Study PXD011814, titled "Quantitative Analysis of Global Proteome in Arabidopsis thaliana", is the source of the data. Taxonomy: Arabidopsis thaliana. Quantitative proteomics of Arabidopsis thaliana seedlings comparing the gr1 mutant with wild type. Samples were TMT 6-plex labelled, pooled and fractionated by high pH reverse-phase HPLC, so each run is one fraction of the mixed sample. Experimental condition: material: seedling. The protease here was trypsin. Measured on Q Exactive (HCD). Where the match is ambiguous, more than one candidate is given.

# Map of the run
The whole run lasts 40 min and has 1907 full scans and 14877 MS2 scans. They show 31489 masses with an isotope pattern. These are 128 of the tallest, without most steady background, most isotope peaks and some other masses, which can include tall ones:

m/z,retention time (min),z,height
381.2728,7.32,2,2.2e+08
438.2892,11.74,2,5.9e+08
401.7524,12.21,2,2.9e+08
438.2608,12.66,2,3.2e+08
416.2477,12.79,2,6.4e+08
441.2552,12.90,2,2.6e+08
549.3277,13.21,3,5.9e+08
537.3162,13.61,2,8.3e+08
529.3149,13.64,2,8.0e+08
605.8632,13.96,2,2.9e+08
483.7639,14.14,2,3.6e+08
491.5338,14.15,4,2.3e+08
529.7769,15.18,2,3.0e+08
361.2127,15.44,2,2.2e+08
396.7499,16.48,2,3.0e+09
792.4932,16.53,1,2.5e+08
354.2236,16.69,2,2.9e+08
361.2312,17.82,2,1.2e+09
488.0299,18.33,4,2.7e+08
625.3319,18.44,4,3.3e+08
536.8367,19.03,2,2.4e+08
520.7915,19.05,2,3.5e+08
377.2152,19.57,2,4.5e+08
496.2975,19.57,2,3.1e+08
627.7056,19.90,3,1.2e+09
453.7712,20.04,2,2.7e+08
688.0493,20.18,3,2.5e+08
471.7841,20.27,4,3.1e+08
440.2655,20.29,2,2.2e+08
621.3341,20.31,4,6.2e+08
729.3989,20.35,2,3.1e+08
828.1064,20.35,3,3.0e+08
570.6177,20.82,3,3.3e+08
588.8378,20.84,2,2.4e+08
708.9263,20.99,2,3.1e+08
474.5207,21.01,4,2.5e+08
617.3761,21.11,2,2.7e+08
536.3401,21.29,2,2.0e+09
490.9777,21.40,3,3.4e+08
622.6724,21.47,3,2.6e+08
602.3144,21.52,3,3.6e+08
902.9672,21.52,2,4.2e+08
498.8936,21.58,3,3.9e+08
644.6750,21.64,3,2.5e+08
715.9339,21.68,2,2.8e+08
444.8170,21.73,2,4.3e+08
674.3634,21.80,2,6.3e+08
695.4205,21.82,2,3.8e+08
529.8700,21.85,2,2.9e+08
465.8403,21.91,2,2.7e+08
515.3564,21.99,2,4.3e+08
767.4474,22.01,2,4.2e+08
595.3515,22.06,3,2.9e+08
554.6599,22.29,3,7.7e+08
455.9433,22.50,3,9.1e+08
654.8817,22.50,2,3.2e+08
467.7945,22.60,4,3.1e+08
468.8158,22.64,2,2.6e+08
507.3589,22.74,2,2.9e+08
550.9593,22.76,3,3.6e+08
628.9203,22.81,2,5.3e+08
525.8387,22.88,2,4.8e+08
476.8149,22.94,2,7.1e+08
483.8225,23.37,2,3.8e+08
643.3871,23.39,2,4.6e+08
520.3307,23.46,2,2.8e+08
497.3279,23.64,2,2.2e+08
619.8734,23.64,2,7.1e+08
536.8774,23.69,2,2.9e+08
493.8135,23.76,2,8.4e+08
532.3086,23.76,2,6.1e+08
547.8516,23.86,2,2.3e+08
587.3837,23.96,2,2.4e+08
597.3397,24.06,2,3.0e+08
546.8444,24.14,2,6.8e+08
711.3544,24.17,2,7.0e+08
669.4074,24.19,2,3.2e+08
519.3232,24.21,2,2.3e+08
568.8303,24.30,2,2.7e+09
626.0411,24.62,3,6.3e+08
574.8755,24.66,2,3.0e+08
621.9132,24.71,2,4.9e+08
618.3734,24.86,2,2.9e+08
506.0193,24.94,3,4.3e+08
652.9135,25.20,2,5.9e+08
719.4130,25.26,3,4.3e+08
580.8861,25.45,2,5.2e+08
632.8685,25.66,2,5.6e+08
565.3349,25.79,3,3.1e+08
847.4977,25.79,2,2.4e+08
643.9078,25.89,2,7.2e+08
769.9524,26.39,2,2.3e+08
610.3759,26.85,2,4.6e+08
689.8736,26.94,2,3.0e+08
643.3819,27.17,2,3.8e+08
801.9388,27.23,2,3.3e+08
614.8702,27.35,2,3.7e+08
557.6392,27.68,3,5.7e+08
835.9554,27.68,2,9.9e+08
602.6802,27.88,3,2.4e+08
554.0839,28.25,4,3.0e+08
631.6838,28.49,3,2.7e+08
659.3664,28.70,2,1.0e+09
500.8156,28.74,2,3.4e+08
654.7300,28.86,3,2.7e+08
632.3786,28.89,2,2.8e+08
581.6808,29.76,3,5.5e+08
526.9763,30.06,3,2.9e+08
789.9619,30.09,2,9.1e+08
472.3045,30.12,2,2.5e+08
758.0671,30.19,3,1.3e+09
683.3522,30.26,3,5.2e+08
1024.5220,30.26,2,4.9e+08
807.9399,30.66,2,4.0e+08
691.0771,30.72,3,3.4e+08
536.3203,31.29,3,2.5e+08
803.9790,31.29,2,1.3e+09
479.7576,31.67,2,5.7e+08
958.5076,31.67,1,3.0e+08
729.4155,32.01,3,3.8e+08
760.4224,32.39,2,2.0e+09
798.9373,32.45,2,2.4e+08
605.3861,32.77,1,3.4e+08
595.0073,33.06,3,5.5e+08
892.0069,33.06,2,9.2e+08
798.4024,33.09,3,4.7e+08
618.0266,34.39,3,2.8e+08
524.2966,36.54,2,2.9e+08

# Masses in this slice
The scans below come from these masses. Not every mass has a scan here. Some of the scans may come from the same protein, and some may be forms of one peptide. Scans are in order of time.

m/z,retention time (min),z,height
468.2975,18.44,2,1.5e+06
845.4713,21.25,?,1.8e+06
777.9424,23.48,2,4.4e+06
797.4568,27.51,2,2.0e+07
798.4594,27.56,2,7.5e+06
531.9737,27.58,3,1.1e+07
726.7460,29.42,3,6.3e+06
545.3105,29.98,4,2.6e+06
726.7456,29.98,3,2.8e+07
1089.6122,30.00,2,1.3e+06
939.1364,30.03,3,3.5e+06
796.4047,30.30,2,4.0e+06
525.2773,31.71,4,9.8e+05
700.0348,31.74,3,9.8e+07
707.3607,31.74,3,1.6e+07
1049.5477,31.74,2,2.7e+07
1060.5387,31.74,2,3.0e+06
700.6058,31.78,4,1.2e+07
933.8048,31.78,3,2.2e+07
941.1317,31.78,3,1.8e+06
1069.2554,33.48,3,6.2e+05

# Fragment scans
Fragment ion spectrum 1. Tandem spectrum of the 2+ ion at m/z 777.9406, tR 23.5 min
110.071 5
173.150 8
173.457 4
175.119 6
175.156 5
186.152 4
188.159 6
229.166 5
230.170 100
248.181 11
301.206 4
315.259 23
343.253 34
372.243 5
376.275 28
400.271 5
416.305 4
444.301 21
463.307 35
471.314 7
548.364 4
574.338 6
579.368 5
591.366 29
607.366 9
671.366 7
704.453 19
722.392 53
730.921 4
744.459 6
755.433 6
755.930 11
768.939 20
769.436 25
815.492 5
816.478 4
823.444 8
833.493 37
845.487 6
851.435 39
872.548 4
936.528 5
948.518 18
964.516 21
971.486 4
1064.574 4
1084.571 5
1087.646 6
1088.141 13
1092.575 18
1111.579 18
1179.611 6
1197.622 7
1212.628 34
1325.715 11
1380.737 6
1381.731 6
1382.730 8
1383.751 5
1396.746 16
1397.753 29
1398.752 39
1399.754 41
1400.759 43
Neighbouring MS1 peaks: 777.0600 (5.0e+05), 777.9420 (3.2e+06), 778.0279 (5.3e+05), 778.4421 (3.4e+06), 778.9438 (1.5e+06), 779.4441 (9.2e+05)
Top hit: [TMT6plex]-LTYDEIQSK[TMT6plex]
Estimated confidence: near certain
Close rivals: none
Peak assignments: [(376.275, "y1"), (463.307, "y2"), (591.366, "y3"), (704.453, "y4"), (833.493, "y5"), (948.518, "y6"), (1111.579, "y7"), (1212.628, "y8"), (343.253, "b1"), (444.301, "b2"), (607.366, "b3"), (722.392, "b4"), (851.435, "b5"), (964.516, "b6"), (1092.575, "b7"), (1179.611, "b8"), (574.338, "y3-17"), (315.259, "a1"), (416.305, "a2"), (579.368, "a3"), (936.528, "a6"), (1064.574, "a7"), (768.939, "precursor-18(2+)"), (230.170, "whole tag"), (769.436, "precursor-18(2+)+i")]

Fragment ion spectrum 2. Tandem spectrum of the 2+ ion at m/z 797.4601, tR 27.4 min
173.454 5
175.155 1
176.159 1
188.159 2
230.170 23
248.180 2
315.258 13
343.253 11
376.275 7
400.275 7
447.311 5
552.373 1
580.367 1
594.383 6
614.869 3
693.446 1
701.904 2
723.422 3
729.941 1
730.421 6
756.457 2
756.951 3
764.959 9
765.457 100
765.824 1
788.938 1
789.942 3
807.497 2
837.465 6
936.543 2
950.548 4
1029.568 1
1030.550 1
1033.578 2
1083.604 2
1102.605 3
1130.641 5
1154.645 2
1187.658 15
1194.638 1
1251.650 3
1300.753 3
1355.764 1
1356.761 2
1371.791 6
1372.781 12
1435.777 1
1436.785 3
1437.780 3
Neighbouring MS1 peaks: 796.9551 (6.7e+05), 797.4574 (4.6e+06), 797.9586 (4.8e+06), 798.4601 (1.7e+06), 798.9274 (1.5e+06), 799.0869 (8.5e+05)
Top hit: [TMT6plex]-IGPM[Oxidation]LNEFAK[TMT6plex]
Estimated confidence: near certain
Close rivals: none
Peak assignments: [(376.275, "y1"), (447.311, "y2"), (594.383, "y3"), (723.422, "y4"), (837.465, "y5"), (950.548, "y6"), (1194.638, "y8"), (1251.650, "y9"), (343.253, "b1"), (400.275, "b2"), (1033.578, "y7-64"), (1130.641, "y8-64"), (1187.658, "y9-64"), (580.367, "b4-64"), (693.446, "b5-64"), (1083.604, "b8-64"), (1154.645, "b9-64"), (315.258, "a1"), (765.457, "precursor-64(2+)"), (788.938, "precursor-17(2+)"), (230.170, "whole tag")]

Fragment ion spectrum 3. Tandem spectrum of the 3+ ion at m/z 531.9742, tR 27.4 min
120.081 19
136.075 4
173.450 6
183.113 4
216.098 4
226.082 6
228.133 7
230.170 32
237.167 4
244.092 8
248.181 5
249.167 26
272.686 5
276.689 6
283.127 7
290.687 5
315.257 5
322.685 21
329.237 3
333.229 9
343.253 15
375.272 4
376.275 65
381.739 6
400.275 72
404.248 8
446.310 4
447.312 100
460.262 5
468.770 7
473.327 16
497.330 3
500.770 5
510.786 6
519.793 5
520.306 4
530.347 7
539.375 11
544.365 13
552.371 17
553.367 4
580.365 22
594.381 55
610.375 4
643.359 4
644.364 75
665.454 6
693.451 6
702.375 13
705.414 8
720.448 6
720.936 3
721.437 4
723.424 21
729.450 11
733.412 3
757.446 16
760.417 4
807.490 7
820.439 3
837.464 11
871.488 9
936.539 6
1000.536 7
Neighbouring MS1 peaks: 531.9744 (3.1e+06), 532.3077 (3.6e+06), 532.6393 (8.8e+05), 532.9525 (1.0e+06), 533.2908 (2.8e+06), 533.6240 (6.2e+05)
Same neutral mass as scan 2, at another charge and at about the same time. The peaks in common include scan 2's b1, b2, y1, y2, y3, y4 and y5.
Top hit: [TMT6plex]-IGPM[Oxidation]LNEFAK[TMT6plex]
Estimated confidence: near certain
Close rivals: none
Peak assignments: [(376.275, "y1"), (447.312, "y2"), (594.381, "y3"), (723.424, "y4"), (837.464, "y5"), (343.253, "b1"), (400.275, "b2"), (497.330, "b3"), (644.364, "b4"), (757.446, "b5"), (871.488, "b6"), (1000.536, "b7"), (705.414, "y4-18"), (820.439, "y5-17"), (580.365, "b4-64"), (693.451, "b5-64"), (807.490, "b6-64"), (936.539, "b7-64"), (315.257, "a1"), (729.450, "a5"), (216.098, "int. NE-28"), (226.082, "int. NE-18"), (228.133, "int. LN"), (244.092, "int. NE"), (120.081, "immonium F"), (230.170, "whole tag")]

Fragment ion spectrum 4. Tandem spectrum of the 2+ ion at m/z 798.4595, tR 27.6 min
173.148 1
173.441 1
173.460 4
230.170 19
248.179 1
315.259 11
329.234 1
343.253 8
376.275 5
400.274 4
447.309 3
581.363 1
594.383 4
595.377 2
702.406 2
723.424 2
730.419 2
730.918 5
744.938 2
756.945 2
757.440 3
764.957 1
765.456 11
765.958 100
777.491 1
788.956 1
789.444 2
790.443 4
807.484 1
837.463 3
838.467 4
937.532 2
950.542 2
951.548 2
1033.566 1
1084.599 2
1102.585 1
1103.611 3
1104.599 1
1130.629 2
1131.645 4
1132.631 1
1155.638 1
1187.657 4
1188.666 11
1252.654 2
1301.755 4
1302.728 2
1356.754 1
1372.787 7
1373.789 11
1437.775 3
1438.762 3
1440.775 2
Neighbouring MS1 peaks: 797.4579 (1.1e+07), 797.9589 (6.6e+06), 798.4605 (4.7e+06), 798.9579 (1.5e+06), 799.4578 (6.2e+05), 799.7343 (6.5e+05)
Top hit: [TMT6plex]-IGPM[Oxidation]LNEFAK[TMT6plex] picked at isotope +2
Estimated confidence: near certain
Close rivals: none
Peak assignments: [(376.275, "y1"), (447.309, "y2"), (594.383, "y3"), (723.424, "y4"), (837.463, "y5"), (950.542, "y6"), (343.253, "b1"), (400.274, "b2"), (757.440, "b5"), (1130.629, "y8-64"), (1187.657, "y9-64"), (315.259, "a1"), (765.456, "precursor-64(2+)"), (788.956, "precursor-17(2+)"), (230.170, "whole tag"), (765.958, "precursor-64(2+)+i"), (838.467, "y5+i"), (951.548, "y6+i"), (1188.666, "y9-64+i")]

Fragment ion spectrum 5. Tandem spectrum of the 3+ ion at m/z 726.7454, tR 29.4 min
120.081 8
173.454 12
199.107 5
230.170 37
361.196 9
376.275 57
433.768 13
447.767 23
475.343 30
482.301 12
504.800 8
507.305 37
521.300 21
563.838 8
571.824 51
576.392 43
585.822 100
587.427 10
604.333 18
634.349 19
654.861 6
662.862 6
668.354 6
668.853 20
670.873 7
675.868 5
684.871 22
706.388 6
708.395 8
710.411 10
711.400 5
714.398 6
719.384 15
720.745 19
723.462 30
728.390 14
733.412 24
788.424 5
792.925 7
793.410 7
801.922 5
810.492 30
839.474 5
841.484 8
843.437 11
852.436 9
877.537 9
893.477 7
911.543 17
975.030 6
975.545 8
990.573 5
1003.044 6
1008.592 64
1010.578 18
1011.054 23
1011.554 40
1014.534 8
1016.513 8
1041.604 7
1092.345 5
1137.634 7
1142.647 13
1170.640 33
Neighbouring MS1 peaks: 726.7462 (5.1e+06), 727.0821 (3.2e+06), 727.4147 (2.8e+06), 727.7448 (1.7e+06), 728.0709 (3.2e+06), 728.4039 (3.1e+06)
Top hit: [TMT6plex]-K[TMT6plex]FC[Carbamidomethyl]FEPTSFTVK[TMT6plex]
Estimated confidence: near certain
Close rivals: none
Peak assignments: [(376.275, "y1"), (475.343, "y2"), (576.392, "y3"), (723.462, "y4"), (810.492, "y5"), (911.543, "y6"), (1008.592, "y7"), (504.800, "y7(2+)"), (1137.634, "y8"), (587.427, "b1"), (447.767, "b3(2+)"), (1041.604, "b4"), (521.300, "b4(2+)"), (1170.640, "b5"), (585.822, "b5(2+)"), (634.349, "b6(2+)"), (684.871, "b7(2+)"), (728.390, "b8(2+)"), (801.922, "b9(2+)"), (990.573, "y7-18"), (675.868, "b7-18(2+)"), (719.384, "b8-18(2+)"), (793.410, "b9-17(2+)"), (843.437, "b10-18(2+)"), (1142.647, "a5"), (720.745, "precursor-18(3+)"), (199.107, "int. PT"), (120.081, "immonium F"), (230.170, "whole tag")]

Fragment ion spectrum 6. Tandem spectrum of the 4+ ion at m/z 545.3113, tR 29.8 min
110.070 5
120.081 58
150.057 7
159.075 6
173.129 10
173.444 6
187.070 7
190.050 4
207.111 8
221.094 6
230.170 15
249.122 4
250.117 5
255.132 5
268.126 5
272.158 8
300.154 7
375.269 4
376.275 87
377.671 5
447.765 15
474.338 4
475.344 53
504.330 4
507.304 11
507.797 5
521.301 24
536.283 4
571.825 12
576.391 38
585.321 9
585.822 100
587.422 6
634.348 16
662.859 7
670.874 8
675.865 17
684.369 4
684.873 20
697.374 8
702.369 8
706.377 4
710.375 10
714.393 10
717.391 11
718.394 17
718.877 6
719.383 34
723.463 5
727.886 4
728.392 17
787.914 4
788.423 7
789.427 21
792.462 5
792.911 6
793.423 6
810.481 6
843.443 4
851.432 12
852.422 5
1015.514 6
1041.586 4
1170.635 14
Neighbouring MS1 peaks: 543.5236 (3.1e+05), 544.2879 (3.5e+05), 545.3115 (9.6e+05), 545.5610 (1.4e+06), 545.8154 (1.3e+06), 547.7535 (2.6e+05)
Same neutral mass as scan 5, at another charge and at about the same time. Shared peaks include scan 5's b6(2+), b7(2+), b8(2+), y1, y2, y3, y4 and y5.
Top hit: [TMT6plex]-K[TMT6plex]FC[Carbamidomethyl]FEPTSFTVK[TMT6plex]
Estimated confidence: near certain
Close rivals: none
Peak assignments: [(376.275, "y1"), (475.344, "y2"), (576.391, "y3"), (723.463, "y4"), (810.481, "y5"), (587.422, "b1"), (447.765, "b3(2+)"), (1041.586, "b4"), (521.301, "b4(2+)"), (1170.635, "b5"), (585.822, "b5(2+)"), (634.348, "b6(2+)"), (684.873, "b7(2+)"), (728.392, "b8(2+)"), (675.865, "b7-18(2+)"), (719.383, "b8-18(2+)"), (792.911, "b9-18(2+)"), (843.443, "b10-18(2+)"), (249.122, "int. FT"), (120.081, "immonium F"), (230.170, "whole tag")]

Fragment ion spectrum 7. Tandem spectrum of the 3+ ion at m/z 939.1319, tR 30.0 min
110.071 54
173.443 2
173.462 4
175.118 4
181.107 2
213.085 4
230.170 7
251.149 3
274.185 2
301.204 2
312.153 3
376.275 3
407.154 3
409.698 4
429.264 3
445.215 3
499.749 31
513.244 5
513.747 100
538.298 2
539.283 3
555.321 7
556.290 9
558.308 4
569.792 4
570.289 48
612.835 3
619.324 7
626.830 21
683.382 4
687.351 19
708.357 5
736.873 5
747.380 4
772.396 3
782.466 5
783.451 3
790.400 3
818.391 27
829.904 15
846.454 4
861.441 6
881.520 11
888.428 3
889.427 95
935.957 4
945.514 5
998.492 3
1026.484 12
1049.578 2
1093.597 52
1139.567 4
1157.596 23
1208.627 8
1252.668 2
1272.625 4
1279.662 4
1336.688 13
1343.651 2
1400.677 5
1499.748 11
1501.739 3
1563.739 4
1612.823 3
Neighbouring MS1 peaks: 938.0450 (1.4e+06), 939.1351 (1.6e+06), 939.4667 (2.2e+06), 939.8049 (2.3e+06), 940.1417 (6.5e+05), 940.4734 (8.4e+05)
Top hit: [TMT6plex]-AQEEMAHLLYGADPDVVQPM[Oxidation]TVR
Estimated confidence: near certain
Close rivals: none
Peak assignments: [(175.118, "y1"), (274.185, "y2"), (619.324, "y5"), (747.380, "y6"), (846.454, "y7"), (945.514, "y8"), (1157.596, "y10"), (1272.625, "y11"), (1343.651, "y12"), (1400.677, "y13"), (1563.739, "y14"), (301.204, "b1"), (429.264, "b2"), (558.308, "b3"), (687.351, "b4"), (818.391, "b5"), (889.427, "b6"), (1026.484, "b7"), (513.747, "b7(2+)"), (1139.567, "b8"), (570.289, "b8(2+)"), (1252.668, "b9"), (626.830, "b9(2+)"), (708.357, "b10(2+)"), (736.873, "b11(2+)"), (772.396, "b12(2+)"), (829.904, "b13(2+)"), (935.957, "b15(2+)"), (555.321, "y5-64"), (683.382, "y6-64"), (881.520, "y8-64"), (1093.597, "y10-64"), (1208.627, "y11-64"), (1279.662, "y12-64"), (1336.688, "y13-64"), (1499.748, "y14-64"), (1612.823, "y15-64"), (790.400, "a5"), (998.492, "a7"), (213.085, "int. DP"), (251.149, "int. HL"), (312.153, "int. PDV"), (407.154, "int. YGAD"), (539.283, "int. PDVVQ"), (110.071, "immonium H"), (230.170, "whole tag")]

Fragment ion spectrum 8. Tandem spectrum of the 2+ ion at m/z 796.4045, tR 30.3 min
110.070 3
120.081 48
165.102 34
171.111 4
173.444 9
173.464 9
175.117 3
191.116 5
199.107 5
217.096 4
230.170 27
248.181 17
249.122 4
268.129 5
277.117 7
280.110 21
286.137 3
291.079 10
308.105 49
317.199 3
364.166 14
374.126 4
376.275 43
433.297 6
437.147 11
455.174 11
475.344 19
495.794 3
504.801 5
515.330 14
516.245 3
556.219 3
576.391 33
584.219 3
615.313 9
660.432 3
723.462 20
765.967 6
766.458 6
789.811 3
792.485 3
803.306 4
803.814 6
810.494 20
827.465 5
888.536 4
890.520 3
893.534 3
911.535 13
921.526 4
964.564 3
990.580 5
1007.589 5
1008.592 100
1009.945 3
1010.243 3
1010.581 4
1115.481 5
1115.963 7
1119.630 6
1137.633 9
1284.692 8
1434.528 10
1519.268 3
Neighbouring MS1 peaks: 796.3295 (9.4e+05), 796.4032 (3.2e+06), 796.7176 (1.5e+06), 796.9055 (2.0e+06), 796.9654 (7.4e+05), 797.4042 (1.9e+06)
Compared with scan 5, the neutral mass is about 586.42 Da lighter. The peaks in common include that scan's y2, y3, y4, y5, y6, y7, y7(2+) and y8. Moved by the same mass: scan 5's b4 to 455.174 (b3 here), b5 to 584.219 (b4 here).
Top hit: FC[Carbamidomethyl]FEPTSFTVK[TMT6plex]
Estimated confidence: near certain
Close rivals: none
Peak assignments: [(376.275, "y1"), (475.344, "y2"), (576.391, "y3"), (723.462, "y4"), (810.494, "y5"), (911.535, "y6"), (1008.592, "y7"), (504.801, "y7(2+)"), (1137.633, "y8"), (1284.692, "y9"), (308.105, "b2"), (455.174, "b3"), (584.219, "b4"), (792.485, "y5-18"), (893.534, "y6-18"), (990.580, "y7-18"), (495.794, "y7-18(2+)"), (1119.630, "y8-18"), (280.110, "a2"), (556.219, "a4"), (171.111, "int. PT-28"), (199.107, "int. PT"), (249.122, "int. FT"), (268.129, "int. PTS-18"), (277.117, "int. FE"), (286.137, "int. PTS"), (437.147, "int. C[Carbamidomethyl]FE"), (120.081, "immonium F"), (230.170, "whole tag")]

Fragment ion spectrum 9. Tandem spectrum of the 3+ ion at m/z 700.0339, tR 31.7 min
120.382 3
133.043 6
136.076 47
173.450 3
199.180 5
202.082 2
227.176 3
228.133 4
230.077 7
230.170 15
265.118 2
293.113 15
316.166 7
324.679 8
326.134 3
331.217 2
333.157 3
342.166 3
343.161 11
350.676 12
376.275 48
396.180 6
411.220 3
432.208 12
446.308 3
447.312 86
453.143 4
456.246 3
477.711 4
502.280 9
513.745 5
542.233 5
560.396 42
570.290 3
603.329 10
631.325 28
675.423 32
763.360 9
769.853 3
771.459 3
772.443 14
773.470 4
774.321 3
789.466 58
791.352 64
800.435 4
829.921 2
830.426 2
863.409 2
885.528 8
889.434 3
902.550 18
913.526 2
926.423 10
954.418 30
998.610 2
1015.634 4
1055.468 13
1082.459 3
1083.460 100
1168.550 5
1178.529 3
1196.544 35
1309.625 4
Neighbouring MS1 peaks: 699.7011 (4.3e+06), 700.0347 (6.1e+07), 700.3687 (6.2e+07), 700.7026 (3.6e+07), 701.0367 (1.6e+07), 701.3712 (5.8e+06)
Top hit: [TMT6plex]-TGNEC[Carbamidomethyl]YELLNDLAK[TMT6plex]
Estimated confidence: near certain
Close rivals: none
Peak assignments: [(376.275, "y1"), (447.312, "y2"), (560.396, "y3"), (675.423, "y4"), (789.466, "y5"), (902.550, "y6"), (1015.634, "y7"), (331.217, "b1"), (502.280, "b3"), (631.325, "b4"), (791.352, "b5"), (954.418, "b6"), (1083.460, "b7"), (1196.544, "b8"), (1309.625, "b9"), (771.459, "y5-18"), (772.443, "y5-17"), (885.528, "y6-17"), (998.610, "y7-17"), (774.321, "b5-17"), (1178.529, "b8-18"), (603.329, "a4"), (763.360, "a5"), (926.423, "a6"), (1055.468, "a7"), (1168.550, "a8"), (199.180, "int. LL-28"), (202.082, "int. ND-28"), (227.176, "int. LL"), (228.133, "int. LN"), (230.077, "int. ND"), (265.118, "int. YE-28"), (293.113, "int. YE"), (343.161, "int. LND"), (453.143, "int. EC[Carbamidomethyl]Y"), (456.246, "int. LLND"), (133.043, "immonium C(cam)"), (136.076, "immonium Y"), (230.170, "whole tag")]

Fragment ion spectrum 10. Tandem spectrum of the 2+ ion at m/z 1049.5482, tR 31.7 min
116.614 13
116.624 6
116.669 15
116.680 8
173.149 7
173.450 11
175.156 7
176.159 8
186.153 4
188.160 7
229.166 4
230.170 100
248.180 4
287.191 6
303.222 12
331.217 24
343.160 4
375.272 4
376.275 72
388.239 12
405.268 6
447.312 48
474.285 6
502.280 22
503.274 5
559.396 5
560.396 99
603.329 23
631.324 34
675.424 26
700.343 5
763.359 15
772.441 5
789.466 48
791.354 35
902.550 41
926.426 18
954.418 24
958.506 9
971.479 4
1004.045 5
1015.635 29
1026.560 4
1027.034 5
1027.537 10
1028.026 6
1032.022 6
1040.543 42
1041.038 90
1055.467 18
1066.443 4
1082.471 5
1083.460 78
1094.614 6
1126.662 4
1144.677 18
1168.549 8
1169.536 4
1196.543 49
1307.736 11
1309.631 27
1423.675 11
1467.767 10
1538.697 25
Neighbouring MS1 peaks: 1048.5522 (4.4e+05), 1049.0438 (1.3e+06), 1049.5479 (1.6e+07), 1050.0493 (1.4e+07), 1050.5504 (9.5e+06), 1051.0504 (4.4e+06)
Same neutral mass as scan 9, at another charge and at about the same time. Recurring here: that scan's b9, y1, y2, y3, y4, y5, y6 and y7.
Top hit: [TMT6plex]-TGNEC[Carbamidomethyl]YELLNDLAK[TMT6plex]
Estimated confidence: near certain
Close rivals: none
Peak assignments: [(376.275, "y1"), (447.312, "y2"), (560.396, "y3"), (675.424, "y4"), (789.466, "y5"), (902.550, "y6"), (1015.635, "y7"), (1144.677, "y8"), (1307.736, "y9"), (1467.767, "y10"), (331.217, "b1"), (388.239, "b2"), (502.280, "b3"), (631.324, "b4"), (791.354, "b5"), (954.418, "b6"), (1083.460, "b7"), (1196.543, "b8"), (1309.631, "b9"), (1423.675, "b10"), (1538.697, "b11"), (772.441, "y5-17"), (1126.662, "y8-18"), (303.222, "a1"), (474.285, "a3"), (603.329, "a4"), (763.359, "a5"), (926.426, "a6"), (1055.467, "a7"), (1168.549, "a8"), (1040.543, "precursor-18(2+)"), (1041.038, "precursor-17(2+)"), (343.160, "int. LND"), (230.170, "whole tag")]

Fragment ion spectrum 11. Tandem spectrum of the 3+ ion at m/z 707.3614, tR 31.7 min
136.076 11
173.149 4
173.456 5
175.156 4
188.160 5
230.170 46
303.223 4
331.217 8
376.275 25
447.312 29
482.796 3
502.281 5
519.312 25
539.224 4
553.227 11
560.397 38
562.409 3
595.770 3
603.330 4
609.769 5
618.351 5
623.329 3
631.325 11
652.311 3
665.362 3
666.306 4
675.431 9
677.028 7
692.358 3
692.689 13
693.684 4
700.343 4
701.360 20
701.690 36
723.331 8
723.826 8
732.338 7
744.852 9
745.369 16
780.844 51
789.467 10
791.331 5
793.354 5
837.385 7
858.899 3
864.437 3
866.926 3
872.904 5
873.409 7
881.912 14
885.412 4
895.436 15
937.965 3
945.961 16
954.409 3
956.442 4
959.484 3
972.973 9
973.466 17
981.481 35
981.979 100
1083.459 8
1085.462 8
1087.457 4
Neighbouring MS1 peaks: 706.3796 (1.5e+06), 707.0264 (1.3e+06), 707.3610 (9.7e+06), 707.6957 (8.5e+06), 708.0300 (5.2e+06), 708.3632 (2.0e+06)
Top hit: not identified

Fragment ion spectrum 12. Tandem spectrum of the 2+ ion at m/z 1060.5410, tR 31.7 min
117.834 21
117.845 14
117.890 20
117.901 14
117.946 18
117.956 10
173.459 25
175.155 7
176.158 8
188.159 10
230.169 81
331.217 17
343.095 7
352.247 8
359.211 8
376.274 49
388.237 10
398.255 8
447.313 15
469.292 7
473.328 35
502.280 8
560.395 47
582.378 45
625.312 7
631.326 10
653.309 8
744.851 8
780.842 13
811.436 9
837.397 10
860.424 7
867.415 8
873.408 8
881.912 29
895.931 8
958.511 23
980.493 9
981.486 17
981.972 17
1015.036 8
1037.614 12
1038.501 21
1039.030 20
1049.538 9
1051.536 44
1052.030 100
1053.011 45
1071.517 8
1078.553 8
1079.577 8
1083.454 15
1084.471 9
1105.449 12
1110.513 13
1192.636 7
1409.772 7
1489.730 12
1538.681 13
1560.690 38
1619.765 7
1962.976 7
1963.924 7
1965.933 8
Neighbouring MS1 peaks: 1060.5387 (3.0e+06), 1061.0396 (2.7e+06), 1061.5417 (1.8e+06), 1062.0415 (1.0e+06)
Compared with scan 10, this peptide measures about 21.99 Da heavier. The peaks in common include scan 10's b1, b2, b3, b4, b7, y1, y2 and y3. Shifted by that mass: that scan's b11 to 1560.690, y5 to 811.436, y7 to 1037.614, y10 to 1489.730.
Top hit: [TMT6plex]-TGNEC[Carbamidomethyl]YELLNDLAK[TMT6plex] plus a sodium ion in place of a proton (+21.982 Da), site not determined
Estimated confidence: very likely
Close rivals: none
Peak assignments: [(376.274, "y1"), (447.313, "y2"), (560.395, "y3"), (811.436, "y5"), (1037.614, "y7"), (1489.730, "y10"), (331.217, "b1"), (388.237, "b2"), (502.280, "b3"), (631.326, "b4"), (1083.454, "b7"), (1560.690, "b11"), (1051.536, "precursor-18(2+)"), (1052.030, "precursor-17(2+)"), (230.169, "whole tag")]

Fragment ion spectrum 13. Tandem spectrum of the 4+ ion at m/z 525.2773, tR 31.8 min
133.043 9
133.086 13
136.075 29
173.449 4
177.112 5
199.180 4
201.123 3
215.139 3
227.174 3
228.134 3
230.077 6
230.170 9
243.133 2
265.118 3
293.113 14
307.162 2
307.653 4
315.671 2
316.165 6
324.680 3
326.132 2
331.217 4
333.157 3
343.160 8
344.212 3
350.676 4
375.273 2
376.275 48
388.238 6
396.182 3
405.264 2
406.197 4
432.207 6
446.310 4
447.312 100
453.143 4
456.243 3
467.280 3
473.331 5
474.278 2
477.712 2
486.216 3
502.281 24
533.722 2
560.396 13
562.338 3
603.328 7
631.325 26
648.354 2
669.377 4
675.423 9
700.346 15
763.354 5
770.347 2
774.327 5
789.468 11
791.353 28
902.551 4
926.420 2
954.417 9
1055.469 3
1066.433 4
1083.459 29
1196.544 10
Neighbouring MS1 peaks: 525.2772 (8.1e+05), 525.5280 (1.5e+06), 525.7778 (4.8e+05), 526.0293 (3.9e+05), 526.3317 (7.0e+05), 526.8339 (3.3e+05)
Same neutral mass as scan 9, at another charge and at about the same time. The peaks in common include that scan's b7, b8, y1, y2, y3, y4, y5 and y6.
Top hit: [TMT6plex]-TGNEC[Carbamidomethyl]YELLNDLAK[TMT6plex]
Estimated confidence: near certain
Close rivals: none
Peak assignments: [(376.275, "y1"), (447.312, "y2"), (560.396, "y3"), (675.423, "y4"), (789.468, "y5"), (902.551, "y6"), (331.217, "b1"), (388.238, "b2"), (502.281, "b3"), (631.325, "b4"), (791.353, "b5"), (954.417, "b6"), (1083.459, "b7"), (1196.544, "b8"), (774.327, "b5-17"), (1066.433, "b7-17"), (603.328, "a4"), (763.354, "a5"), (926.420, "a6"), (1055.469, "a7"), (199.180, "int. LL-28"), (215.139, "int. EL-28"), (227.174, "int. LL"), (228.134, "int. LN"), (230.077, "int. ND"), (243.133, "int. EL"), (265.118, "int. YE-28"), (293.113, "int. YE"), (343.160, "int. LND"), (406.197, "int. YEL"), (453.143, "int. EC[Carbamidomethyl]Y"), (456.243, "int. LLND"), (133.043, "immonium C(cam)"), (136.075, "immonium Y"), (230.170, "whole tag")]

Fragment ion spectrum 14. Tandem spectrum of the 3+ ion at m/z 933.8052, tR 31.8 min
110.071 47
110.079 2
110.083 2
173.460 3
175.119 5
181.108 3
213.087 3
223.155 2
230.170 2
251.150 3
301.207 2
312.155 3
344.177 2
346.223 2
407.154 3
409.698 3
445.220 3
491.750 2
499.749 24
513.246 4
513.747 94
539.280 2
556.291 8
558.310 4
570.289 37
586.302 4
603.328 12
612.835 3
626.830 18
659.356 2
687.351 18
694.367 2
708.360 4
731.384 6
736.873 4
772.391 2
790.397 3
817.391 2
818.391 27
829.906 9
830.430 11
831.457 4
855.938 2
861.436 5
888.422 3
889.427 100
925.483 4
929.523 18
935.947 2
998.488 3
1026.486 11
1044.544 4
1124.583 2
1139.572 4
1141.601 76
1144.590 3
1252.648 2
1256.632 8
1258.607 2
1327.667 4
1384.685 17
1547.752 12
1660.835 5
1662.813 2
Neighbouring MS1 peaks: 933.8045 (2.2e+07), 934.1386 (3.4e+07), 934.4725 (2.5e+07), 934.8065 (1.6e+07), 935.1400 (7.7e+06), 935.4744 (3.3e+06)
Against scan 7, this peptide measures about 15.98 Da lighter. The peaks in common include that scan's b9, b9(2+), b10(2+), b11(2+), b12(2+), b13(2+), b15(2+) and y1. Moved by the same mass: that scan's y6 to 731.384, y8 to 929.523, y10 to 1141.601, y11 to 1256.632, y12 to 1327.667.
Top hit: [TMT6plex]-AQEEMAHLLYGADPDVVQPMTVR
Estimated confidence: near certain
Close rivals: none
Peak assignments: [(175.119, "y1"), (603.328, "y5"), (731.384, "y6"), (929.523, "y8"), (1044.544, "y9"), (1141.601, "y10"), (1256.632, "y11"), (1327.667, "y12"), (1384.685, "y13"), (1547.752, "y14"), (1660.835, "y15"), (301.207, "b1"), (558.310, "b3"), (687.351, "b4"), (818.391, "b5"), (889.427, "b6"), (1026.486, "b7"), (513.747, "b7(2+)"), (1139.572, "b8"), (570.289, "b8(2+)"), (1252.648, "b9"), (626.830, "b9(2+)"), (708.360, "b10(2+)"), (736.873, "b11(2+)"), (772.391, "b12(2+)"), (829.906, "b13(2+)"), (935.947, "b15(2+)"), (586.302, "y5-17"), (1124.583, "y10-17"), (659.356, "a4"), (790.397, "a5"), (861.436, "a6"), (998.488, "a7"), (213.087, "int. DP"), (223.155, "int. HL-28"), (251.150, "int. HL"), (312.155, "int. PDV"), (407.154, "int. YGAD"), (539.280, "int. PDVVQ"), (110.071, "immonium H"), (230.170, "whole tag")]

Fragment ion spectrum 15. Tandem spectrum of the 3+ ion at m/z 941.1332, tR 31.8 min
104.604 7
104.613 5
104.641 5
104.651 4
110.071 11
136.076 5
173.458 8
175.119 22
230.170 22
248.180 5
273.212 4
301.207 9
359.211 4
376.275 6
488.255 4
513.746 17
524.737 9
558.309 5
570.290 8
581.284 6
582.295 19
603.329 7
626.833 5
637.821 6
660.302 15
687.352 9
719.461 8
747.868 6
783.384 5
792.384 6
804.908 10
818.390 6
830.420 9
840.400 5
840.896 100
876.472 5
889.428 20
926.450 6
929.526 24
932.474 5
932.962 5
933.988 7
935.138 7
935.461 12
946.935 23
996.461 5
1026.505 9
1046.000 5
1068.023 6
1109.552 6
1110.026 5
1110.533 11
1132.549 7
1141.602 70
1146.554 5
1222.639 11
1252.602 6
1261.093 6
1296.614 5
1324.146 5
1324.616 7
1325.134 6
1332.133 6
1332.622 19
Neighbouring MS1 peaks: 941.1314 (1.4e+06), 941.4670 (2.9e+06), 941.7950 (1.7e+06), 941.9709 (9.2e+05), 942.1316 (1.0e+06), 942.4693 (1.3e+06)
Top hit: no peptide assigned

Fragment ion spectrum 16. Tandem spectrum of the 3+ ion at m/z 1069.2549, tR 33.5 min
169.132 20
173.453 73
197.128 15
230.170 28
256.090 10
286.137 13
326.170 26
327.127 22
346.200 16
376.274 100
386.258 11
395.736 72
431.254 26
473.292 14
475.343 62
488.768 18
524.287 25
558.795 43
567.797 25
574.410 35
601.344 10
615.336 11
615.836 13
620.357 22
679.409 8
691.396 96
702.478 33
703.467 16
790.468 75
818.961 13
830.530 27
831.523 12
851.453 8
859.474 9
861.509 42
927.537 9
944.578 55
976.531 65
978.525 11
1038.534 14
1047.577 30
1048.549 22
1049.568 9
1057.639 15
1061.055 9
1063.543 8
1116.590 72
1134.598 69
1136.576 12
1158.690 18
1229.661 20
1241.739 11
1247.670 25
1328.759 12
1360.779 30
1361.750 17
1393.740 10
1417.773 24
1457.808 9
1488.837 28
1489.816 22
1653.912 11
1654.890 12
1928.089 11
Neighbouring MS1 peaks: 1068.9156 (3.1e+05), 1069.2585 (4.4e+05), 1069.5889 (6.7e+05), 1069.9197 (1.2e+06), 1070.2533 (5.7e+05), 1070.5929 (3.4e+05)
Top hit: [TMT6plex]-GVSFAVADASILGAPVESM[Oxidation]TLNQQVVK[TMT6plex]
Estimated confidence: near certain
Close rivals: none
Peak assignments: [(376.274, "y1"), (475.343, "y2"), (574.410, "y3"), (702.478, "y4"), (830.530, "y5"), (944.578, "y6"), (1057.639, "y7"), (1158.690, "y8"), (859.474, "y13(2+)"), (386.258, "b2"), (473.292, "b3"), (620.357, "b4"), (691.396, "b5"), (790.468, "b6"), (861.509, "b7"), (976.531, "b8"), (1047.577, "b9"), (1134.598, "b10"), (1247.670, "b11"), (1360.779, "b12"), (1417.773, "b13"), (1488.837, "b14"), (927.537, "y6-17"), (1241.739, "y9-64"), (1457.808, "y11-64"), (1116.590, "b10-18"), (1229.661, "b11-18"), (169.132, "int. PV-28"), (197.128, "int. PV"), (286.137, "int. VAD"), (326.170, "int. PVE"), (230.170, "whole tag")]

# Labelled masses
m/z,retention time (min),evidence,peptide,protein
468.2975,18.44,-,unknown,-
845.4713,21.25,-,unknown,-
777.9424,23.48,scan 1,[TMT6plex]-LTYDEIQSK[TMT6plex],PSBO1 (or a close relative)
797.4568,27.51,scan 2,[TMT6plex]-IGPM[Oxidation]LNEFAK[TMT6plex],ESM1
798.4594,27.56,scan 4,[TMT6plex]-IGPM[Oxidation]LNEFAK[TMT6plex] picked at isotope +2,ESM1
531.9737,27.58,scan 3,[TMT6plex]-IGPM[Oxidation]LNEFAK[TMT6plex],ESM1
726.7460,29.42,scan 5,[TMT6plex]-K[TMT6plex]FC[Carbamidomethyl]FEPTSFTVK[TMT6plex],PSBO1 (or a close relative)
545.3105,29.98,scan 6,[TMT6plex]-K[TMT6plex]FC[Carbamidomethyl]FEPTSFTVK[TMT6plex],PSBO1 (or a close relative)
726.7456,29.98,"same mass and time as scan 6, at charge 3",[TMT6plex]-K[TMT6plex]FC[Carbamidomethyl]FEPTSFTVK[TMT6plex],PSBO1 (or a close relative)
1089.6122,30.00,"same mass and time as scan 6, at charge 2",[TMT6plex]-K[TMT6plex]FC[Carbamidomethyl]FEPTSFTVK[TMT6plex],PSBO1 (or a close relative)
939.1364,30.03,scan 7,[TMT6plex]-AQEEMAHLLYGADPDVVQPM[Oxidation]TVR,ESM1
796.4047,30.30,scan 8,FC[Carbamidomethyl]FEPTSFTVK[TMT6plex],PSBO1 (or a close relative)
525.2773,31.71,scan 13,[TMT6plex]-TGNEC[Carbamidomethyl]YELLNDLAK[TMT6plex],ESM1
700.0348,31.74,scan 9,[TMT6plex]-TGNEC[Carbamidomethyl]YELLNDLAK[TMT6plex],ESM1
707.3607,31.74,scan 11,unknown,-
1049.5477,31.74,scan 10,[TMT6plex]-TGNEC[Carbamidomethyl]YELLNDLAK[TMT6plex],ESM1
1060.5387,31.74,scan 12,"[TMT6plex]-TGNEC[Carbamidomethyl]YELLNDLAK[TMT6plex] and a sodium ion in place of a proton (+21.982 Da), position not fixed by the fragments",ESM1
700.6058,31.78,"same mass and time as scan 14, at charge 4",[TMT6plex]-AQEEMAHLLYGADPDVVQPMTVR,ESM1
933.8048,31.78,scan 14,[TMT6plex]-AQEEMAHLLYGADPDVVQPMTVR,ESM1
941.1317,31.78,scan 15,unknown,-
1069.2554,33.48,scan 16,[TMT6plex]-GVSFAVADASILGAPVESM[Oxidation]TLNQQVVK[TMT6plex],ESM1

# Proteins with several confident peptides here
- Scans 1, 5, 6 and 8: 3 peptides of Oxygen-evolving enhancer protein 1-1, chloroplastic (PSBO1, P23321). These scans cover residues 92-100 and 135-146 of its 332 residues. Each could also come from a close relative.
- Scans 2, 3, 4, 7, 9, 10, 12, 13, 14 and 16: 4 peptides of GDSL esterase/lipase ESM1 (ESM1, Q9LJG3). These scans cover residues 111-137, 225-238, 244-253 and 332-354 of its 392 residues.